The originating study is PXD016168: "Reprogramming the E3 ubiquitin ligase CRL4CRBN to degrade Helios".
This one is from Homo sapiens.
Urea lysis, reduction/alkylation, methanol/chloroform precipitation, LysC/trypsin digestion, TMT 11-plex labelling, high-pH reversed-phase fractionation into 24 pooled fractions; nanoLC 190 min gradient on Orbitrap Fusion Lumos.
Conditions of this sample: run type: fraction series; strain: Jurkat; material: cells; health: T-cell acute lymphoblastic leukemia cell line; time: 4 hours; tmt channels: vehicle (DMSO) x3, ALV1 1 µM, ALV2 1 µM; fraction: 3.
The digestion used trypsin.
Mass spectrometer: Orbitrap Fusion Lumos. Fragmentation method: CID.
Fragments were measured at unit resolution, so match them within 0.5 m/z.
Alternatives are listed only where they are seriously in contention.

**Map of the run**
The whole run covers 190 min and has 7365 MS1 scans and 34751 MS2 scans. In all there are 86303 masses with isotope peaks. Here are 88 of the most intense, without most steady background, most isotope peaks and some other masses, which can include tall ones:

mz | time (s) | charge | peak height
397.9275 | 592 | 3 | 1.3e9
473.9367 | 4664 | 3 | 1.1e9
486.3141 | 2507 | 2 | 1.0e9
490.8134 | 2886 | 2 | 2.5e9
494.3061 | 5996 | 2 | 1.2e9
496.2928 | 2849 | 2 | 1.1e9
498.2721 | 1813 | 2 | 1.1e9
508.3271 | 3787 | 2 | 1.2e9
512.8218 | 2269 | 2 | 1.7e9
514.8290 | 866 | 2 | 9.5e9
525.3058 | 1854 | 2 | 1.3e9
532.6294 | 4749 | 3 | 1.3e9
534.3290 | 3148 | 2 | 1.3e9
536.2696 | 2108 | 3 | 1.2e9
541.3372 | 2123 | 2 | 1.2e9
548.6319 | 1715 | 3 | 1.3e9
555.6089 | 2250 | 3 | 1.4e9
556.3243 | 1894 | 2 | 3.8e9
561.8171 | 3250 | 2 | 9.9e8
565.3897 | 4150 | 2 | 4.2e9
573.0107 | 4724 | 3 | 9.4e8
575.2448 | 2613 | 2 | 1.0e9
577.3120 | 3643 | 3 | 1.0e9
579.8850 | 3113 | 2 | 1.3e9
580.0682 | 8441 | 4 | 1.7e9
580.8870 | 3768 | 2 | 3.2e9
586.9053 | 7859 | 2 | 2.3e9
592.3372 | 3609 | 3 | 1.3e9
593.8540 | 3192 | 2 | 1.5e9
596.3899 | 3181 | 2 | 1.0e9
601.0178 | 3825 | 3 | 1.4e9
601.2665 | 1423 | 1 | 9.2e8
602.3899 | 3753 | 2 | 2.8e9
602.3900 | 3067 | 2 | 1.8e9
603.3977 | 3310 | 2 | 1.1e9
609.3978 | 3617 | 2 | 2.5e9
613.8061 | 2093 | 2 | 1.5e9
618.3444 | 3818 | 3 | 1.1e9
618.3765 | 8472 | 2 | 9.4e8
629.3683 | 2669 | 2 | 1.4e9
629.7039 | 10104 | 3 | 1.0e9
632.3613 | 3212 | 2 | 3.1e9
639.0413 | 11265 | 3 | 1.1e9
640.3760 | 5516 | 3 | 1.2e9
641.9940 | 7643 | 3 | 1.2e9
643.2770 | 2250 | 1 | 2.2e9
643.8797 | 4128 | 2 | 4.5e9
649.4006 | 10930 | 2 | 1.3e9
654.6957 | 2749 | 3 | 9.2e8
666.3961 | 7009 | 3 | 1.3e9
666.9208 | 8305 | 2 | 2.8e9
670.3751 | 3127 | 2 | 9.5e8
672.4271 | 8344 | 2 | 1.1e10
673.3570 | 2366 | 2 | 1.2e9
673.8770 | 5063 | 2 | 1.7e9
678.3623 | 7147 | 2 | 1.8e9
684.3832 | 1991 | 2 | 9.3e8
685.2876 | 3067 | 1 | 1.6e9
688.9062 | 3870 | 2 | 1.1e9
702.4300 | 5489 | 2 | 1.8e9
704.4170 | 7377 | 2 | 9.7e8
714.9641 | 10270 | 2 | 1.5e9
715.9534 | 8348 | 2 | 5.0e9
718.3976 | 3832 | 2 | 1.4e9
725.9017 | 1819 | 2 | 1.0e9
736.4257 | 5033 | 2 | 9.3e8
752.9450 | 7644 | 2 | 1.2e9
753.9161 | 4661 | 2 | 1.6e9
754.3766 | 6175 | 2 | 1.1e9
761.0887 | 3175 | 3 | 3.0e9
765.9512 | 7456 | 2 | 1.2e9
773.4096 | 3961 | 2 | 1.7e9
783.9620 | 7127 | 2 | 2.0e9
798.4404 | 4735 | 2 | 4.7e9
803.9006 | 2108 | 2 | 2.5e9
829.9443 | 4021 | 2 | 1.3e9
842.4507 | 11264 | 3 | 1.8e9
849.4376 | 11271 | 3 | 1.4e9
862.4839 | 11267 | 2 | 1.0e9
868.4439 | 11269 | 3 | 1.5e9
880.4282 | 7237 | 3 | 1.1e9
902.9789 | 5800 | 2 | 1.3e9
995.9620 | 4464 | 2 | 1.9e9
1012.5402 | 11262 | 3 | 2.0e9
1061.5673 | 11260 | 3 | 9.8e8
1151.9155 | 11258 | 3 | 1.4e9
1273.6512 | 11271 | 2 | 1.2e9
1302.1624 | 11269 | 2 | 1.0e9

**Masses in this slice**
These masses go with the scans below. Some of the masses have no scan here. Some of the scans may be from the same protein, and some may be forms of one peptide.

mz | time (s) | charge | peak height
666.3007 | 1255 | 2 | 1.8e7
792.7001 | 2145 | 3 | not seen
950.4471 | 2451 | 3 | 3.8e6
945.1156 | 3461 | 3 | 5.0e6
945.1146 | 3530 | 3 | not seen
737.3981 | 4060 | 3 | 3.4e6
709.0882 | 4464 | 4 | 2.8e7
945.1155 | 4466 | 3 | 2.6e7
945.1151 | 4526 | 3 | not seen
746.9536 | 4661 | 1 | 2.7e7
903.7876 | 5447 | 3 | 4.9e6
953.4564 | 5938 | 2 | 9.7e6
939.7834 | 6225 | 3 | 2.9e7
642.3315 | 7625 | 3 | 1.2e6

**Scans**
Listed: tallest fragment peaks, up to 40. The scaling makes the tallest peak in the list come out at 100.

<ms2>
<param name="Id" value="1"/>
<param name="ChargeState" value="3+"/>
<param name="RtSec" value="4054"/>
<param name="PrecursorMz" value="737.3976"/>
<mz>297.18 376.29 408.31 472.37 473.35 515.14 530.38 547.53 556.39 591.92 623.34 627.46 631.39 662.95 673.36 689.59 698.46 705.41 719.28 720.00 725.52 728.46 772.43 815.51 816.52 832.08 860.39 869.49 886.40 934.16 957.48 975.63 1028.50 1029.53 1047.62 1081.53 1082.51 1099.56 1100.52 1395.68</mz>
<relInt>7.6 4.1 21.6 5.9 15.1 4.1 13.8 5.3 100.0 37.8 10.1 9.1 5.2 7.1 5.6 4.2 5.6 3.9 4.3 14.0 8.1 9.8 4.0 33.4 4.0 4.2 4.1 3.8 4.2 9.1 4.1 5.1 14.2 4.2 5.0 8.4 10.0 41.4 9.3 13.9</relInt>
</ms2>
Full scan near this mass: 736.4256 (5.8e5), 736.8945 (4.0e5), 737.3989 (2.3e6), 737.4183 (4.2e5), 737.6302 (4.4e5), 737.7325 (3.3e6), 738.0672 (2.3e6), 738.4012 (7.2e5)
Call: WTNLGTVNAAAPAQPSTGPK(+229.16)
Certainty: high, 99%
Explained peaks:
ion	m/z
y1	376.29
y6++	408.31
y7++	472.37
y2	473.35
y3	530.38
y9++	556.39
y10++	591.92
y11++	627.46
y4	631.39
y12++	662.95
b6	673.36
b14-H2O++	689.59
b14++	698.46
y13++	720.00
b7	772.43
y6	815.51
y6 isotope	816.52
b17-H2O++	832.08
b18-H2O++	860.39
b8	886.40
b9	957.48
b10	1028.50
b10 isotope	1029.53
b11-H2O	1081.53
b11-NH3	1082.51
b11	1099.56
b11 isotope	1100.52
b14	1395.68

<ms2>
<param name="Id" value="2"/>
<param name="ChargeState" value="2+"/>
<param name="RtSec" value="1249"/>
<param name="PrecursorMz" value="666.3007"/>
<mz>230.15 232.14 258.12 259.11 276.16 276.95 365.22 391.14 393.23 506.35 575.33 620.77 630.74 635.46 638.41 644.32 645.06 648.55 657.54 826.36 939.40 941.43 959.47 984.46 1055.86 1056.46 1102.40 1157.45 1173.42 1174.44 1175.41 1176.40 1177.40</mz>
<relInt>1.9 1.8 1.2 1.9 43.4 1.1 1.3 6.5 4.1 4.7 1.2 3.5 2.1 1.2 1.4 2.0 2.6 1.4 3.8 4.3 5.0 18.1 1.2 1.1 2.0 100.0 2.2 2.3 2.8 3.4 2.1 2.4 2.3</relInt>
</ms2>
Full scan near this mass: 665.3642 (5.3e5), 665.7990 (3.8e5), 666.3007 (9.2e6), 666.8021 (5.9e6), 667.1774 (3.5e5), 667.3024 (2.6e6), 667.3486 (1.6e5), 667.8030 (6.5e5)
Call: (+229.16)-YLC(+57.02)C(+57.02)DDTR
Certainty: high, 99%
Explained peaks:
ion	m/z
y2	276.16
a1	365.22
y3	391.14
b1	393.23
b2	506.35
a3	638.41
p-H2O++	657.54
y7	939.40
b5	941.43
b6	1056.46
b7	1157.45

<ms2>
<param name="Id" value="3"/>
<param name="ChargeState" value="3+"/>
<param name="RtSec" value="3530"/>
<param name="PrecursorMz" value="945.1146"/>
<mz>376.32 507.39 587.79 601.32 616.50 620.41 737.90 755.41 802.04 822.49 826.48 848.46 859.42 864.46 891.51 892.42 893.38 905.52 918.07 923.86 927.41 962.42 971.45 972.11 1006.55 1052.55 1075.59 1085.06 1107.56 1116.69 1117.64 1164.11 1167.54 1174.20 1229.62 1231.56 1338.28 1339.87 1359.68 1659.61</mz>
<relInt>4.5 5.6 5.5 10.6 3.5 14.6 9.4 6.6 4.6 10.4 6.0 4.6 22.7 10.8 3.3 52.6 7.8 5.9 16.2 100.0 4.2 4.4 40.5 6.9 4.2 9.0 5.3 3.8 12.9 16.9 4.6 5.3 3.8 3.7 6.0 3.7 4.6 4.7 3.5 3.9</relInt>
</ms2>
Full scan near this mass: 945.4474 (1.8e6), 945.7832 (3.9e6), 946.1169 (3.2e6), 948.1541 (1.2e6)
Call: (+229.16)-QENPGHPGGAGGGEQDFM(+15.99)SDLMK(+229.16)
Certainty: high, 99%
Explained peaks:
ion	m/z
y1	376.32
y2	507.39
b10++	587.79
b3	601.32
y3	620.41
b14++	737.90
b5	755.41
y5	822.49
b16++	859.42
a6	864.46
b6	892.42
b6 isotope	893.38
b17-H2O++	923.86
y17-H2O++	962.42
y17++	971.45
b18++	1006.55
a9	1075.59
b20++	1107.56
y7	1116.69
y7 isotope	1117.64
b21++	1164.11
y21++	1174.20
y9	1359.68

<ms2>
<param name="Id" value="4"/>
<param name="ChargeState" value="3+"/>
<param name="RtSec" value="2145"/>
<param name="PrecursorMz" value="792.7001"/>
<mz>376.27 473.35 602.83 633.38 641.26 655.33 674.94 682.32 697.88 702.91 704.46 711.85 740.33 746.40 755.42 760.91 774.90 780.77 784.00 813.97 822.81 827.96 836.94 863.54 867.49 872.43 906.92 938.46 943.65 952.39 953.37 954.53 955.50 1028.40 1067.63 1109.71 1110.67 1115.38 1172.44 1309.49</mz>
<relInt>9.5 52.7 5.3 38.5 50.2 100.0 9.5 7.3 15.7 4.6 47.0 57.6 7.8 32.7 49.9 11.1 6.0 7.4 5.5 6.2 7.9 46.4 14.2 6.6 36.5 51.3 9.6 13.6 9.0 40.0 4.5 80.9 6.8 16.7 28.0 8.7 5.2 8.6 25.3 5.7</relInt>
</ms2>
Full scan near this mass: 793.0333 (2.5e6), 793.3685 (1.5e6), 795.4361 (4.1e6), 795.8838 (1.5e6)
Call: (+229.16)-C(+57.02)YEC(+57.02)GESGHLSYAC(+57.02)PK(+229.16)
Certainty: high, 99%
Explained peaks:
ion	m/z
y1	376.27
y2	473.35
y8++	602.83
y3	633.38
b9++	655.33
y10++	674.94
b3	682.32
b10-H2O++	702.91
y4	704.46
b10++	711.85
b11-H2O++	746.40
b11++	755.42
b12-H2O++	827.96
b12++	836.94
b13-H2O++	863.54
y5	867.49
b13++	872.43
b14-H2O++	943.65
b14++	952.39
y6	954.53
y6 isotope	955.50
b6	1028.40
y7	1067.63
b7	1115.38
b8	1172.44
b9	1309.49

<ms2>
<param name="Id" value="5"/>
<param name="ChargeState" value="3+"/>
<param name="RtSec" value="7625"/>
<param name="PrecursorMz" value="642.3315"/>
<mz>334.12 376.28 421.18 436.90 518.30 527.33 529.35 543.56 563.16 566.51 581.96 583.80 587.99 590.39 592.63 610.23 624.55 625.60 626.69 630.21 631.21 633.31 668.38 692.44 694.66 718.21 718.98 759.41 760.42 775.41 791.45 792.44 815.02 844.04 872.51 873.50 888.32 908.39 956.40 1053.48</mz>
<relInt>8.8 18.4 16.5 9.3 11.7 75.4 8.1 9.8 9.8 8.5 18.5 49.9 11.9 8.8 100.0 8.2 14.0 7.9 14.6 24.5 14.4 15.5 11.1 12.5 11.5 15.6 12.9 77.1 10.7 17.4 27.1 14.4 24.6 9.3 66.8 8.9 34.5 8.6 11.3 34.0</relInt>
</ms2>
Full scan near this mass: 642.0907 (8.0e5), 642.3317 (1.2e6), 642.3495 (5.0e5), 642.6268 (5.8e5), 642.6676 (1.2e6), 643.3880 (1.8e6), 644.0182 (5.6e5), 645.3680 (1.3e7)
Call: (+229.16)-IMGLDLPDGGHLTHGY
Certainty: high, 99%
Explained peaks:
ion	m/z
y3	376.28
y8++	421.18
y10++	527.33
y11++	583.80
y5	590.39
b11++	668.38
b5	759.41
b5 isotope	760.42
b13++	775.41
b14++	844.04
b6 or b15++	872.51
y9	956.40
y10	1053.48

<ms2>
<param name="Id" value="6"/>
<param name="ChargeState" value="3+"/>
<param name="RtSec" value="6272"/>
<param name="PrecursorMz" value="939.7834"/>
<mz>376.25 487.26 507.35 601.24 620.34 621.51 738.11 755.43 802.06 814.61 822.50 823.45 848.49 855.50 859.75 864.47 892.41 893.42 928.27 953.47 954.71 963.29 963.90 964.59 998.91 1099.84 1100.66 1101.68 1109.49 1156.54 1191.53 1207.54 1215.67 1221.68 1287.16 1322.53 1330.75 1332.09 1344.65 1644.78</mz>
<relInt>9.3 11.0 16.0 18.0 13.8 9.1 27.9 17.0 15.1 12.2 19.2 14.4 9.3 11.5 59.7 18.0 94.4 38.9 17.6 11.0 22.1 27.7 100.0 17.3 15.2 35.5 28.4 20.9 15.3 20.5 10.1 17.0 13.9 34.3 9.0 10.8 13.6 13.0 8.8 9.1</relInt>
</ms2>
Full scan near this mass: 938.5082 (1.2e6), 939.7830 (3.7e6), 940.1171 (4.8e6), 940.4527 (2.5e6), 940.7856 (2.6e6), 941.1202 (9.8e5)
Compared with scan 3, this peptide measures about 15.99 Da lighter. Recurring here: that scan's b5, b6, b14++, b16++, y1, y2, y3 and y5. Moved by the same mass, divided by the ion's charge: scan 3's b18++ to 998.91, b20++ to 1099.84, y17++ to 963.90.
Call: (+229.16)-QENPGHPGGAGGGEQDFMSDLMK(+229.16)
Certainty: high, 99%
Explained peaks:
ion	m/z
y1	376.25
b2	487.26
y2	507.35
b3	601.24
y3	620.34
b14++	738.11
b5	755.43
b15++	802.06
y5	822.50
b16++	859.75
a6	864.47
b6	892.41
b6 isotope	893.42
y6	953.47
y17-H2O++	954.71
y17++	963.90
b18++	998.91
b20++	1099.84
y20++	1109.49
y8	1215.67
b22++	1221.68

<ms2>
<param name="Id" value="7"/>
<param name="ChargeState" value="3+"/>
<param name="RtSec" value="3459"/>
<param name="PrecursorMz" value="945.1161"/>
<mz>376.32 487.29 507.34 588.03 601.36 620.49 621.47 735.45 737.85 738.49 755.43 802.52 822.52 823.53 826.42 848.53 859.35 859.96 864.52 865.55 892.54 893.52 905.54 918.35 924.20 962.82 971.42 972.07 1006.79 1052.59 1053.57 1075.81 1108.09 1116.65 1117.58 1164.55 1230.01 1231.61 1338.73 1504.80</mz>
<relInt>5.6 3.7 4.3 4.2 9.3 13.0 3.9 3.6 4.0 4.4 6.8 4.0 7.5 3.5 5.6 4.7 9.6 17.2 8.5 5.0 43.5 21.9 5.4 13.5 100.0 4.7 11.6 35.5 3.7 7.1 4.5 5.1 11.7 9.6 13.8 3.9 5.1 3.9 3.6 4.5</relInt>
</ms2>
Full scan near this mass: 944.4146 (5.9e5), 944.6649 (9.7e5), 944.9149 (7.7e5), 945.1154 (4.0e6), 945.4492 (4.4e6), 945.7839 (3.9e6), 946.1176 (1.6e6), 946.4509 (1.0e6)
Same precursor as scan 3. Recurring here: scan 3's b16++, b18++, y1, y2, y3, y5, y7 and y17++.
Call: (+229.16)-QENPGHPGGAGGGEQDFM(+15.99)SDLMK(+229.16)
Certainty: high, 99%
Explained peaks:
ion	m/z
y1	376.32
b2	487.29
y2	507.34
b10++	588.03
b3	601.36
y3	620.49
y3 isotope	621.47
y4	735.45
b14++	737.85
b5	755.43
y5	822.52
y5 isotope	823.53
y22+++	826.42
b16++	859.35
a6	864.52
b6	892.54
b6 isotope	893.52
b17-H2O++	924.20
y17++	971.42
b18++	1006.79
y7	1116.65

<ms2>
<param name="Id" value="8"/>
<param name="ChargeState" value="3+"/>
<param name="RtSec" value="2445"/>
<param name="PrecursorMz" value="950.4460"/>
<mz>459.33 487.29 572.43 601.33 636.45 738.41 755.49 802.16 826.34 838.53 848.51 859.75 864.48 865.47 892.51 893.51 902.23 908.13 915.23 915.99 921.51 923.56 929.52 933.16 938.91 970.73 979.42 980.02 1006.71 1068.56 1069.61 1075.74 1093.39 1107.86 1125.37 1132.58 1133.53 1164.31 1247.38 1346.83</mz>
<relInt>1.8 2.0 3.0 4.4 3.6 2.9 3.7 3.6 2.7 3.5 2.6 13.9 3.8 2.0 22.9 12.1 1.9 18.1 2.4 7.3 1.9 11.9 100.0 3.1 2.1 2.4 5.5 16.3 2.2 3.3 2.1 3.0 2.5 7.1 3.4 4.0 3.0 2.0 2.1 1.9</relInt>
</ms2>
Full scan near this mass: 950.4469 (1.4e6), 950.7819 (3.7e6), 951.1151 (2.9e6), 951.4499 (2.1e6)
Relative to scan 7, the neutral mass is about 15.99 Da heavier. The peaks in common include scan 7's b2, b3, b5, b6, b16++ and b18++. Shifted by that mass, divided by the ion's charge: that scan's y3 to 636.45, y7 to 1132.58, y17++ to 979.42.
Call: (+229.16)-QENPGHPGGAGGGEQDFM(+15.99)SDLM(+15.99)K(+229.16)
Certainty: high, 99%
Explained peaks:
ion	m/z
a2	459.33
b2	487.29
b3	601.33
y3	636.45
b5	755.49
b15++	802.16
b16++	859.75
a6	864.48
b6	892.51
b6 isotope	893.51
b17++	933.16
y17++	979.42
b18++	1006.71
y7	1132.58
y7 isotope	1133.53

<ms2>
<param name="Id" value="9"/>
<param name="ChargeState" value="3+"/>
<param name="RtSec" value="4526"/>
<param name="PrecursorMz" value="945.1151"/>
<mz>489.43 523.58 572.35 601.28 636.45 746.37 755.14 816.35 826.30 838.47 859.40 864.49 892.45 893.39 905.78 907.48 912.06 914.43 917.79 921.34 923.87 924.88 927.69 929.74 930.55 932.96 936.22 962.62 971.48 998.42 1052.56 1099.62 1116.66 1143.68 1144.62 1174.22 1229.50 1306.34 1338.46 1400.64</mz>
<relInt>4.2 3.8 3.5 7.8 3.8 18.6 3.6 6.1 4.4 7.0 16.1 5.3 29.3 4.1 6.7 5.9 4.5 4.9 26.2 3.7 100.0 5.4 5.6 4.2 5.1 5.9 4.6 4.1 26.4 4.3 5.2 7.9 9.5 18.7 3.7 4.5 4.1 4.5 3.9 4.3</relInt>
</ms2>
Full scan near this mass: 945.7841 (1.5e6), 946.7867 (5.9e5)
Same precursor as scan 3, but 17 min later. A modification may sit on another residue here, which would move the fragments between the two sites. Recurring here: scan 3's b3, b6, b16++, y7 and y21++.
Call: (+229.16)-QENPGHPGGAGGGEQDFMSDLM(+15.99)K(+229.16)
Certainty: fairly high, 90%
Explained peaks:
ion	m/z
b3	601.28
y3	636.45
y5	838.47
b16++	859.40
a6	864.49
b6	892.45
b6 isotope	893.39
b17-H2O++	923.87
b17++	932.96
y17++ or b7-H2O	971.48
b18++	998.42
y7	1116.66
y21++	1174.22

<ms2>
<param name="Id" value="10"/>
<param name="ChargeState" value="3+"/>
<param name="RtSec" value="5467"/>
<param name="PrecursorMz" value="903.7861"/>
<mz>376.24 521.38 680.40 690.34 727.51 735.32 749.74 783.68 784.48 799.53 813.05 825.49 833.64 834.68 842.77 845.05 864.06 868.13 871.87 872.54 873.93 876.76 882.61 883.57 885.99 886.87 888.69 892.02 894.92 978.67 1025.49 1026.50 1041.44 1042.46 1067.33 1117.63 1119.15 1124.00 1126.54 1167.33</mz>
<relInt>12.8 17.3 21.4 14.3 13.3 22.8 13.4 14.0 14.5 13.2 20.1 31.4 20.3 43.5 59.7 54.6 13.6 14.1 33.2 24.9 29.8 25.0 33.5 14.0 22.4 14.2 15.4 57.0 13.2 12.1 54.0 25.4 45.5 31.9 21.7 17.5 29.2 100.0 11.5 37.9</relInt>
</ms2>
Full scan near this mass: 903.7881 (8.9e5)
Call: not identified

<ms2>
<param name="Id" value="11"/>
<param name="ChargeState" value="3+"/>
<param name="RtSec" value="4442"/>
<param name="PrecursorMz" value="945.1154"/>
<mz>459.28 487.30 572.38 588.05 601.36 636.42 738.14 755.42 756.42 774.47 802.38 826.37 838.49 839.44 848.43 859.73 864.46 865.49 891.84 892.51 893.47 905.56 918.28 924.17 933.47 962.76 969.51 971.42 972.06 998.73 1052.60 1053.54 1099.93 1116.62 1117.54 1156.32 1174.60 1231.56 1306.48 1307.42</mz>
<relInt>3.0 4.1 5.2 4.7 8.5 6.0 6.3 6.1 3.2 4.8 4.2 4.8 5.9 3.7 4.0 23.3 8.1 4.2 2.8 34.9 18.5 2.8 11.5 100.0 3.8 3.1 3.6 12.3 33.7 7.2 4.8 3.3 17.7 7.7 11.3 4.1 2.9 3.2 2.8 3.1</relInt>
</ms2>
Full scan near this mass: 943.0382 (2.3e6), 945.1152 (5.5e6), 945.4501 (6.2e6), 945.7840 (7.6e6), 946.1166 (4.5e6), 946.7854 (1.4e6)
Same precursor as scan 9. Shared peaks include scan 9's b3, b6, b16++, y3, y5 and y7.
Call: (+229.16)-QENPGHPGGAGGGEQDFMSDLM(+15.99)K(+229.16)
Certainty: high, 99%
Explained peaks:
ion	m/z
a2	459.28
b2	487.30
b3	601.36
y3	636.42
b5	755.42
b5 isotope	756.42
y5	838.49
y5 isotope	839.44
b16++	859.73
a6	864.46
b6	892.51
b6 isotope	893.47
b17-H2O++	924.17
y6	969.51
y17++	971.42
b20++	1099.93
y7	1116.62
b10	1174.60

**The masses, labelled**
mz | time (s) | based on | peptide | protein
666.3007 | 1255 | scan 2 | (+229.16)-YLC(+57.02)C(+57.02)DDTR | APBB1IP
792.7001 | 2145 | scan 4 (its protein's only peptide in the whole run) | (+229.16)-C(+57.02)YEC(+57.02)GESGHLSYAC(+57.02)PK(+229.16) | ZCRB1 (rests on one peptide)
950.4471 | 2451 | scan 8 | (+229.16)-QENPGHPGGAGGGEQDFM(+15.99)SDLM(+15.99)K(+229.16) | APBB1IP
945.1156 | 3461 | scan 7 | (+229.16)-QENPGHPGGAGGGEQDFM(+15.99)SDLMK(+229.16) | APBB1IP
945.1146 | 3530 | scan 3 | (+229.16)-QENPGHPGGAGGGEQDFM(+15.99)SDLMK(+229.16) | APBB1IP
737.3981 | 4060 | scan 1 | WTNLGTVNAAAPAQPSTGPK(+229.16) | APBB1IP
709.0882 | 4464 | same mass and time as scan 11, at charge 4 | (+229.16)-QENPGHPGGAGGGEQDFMSDLM(+15.99)K(+229.16) | APBB1IP
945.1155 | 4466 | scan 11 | (+229.16)-QENPGHPGGAGGGEQDFMSDLM(+15.99)K(+229.16) | APBB1IP
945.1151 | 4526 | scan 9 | (+229.16)-QENPGHPGGAGGGEQDFMSDLM(+15.99)K(+229.16) | APBB1IP
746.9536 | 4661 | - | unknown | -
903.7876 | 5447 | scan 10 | unknown | -
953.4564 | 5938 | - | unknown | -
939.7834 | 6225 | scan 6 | (+229.16)-QENPGHPGGAGGGEQDFMSDLMK(+229.16) | APBB1IP
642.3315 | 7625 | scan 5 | (+229.16)-IMGLDLPDGGHLTHGY | SHMT2

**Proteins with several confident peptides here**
- Scans 1, 2, 3, 6, 7, 8, 9 and 11: 3 peptides of Amyloid beta A4 precursor protein-binding family B member 1-interacting protein (APBB1IP, Q7Z5R6). These scans cover residues 398-405, 440-459 and 634-656 of its 666 residues.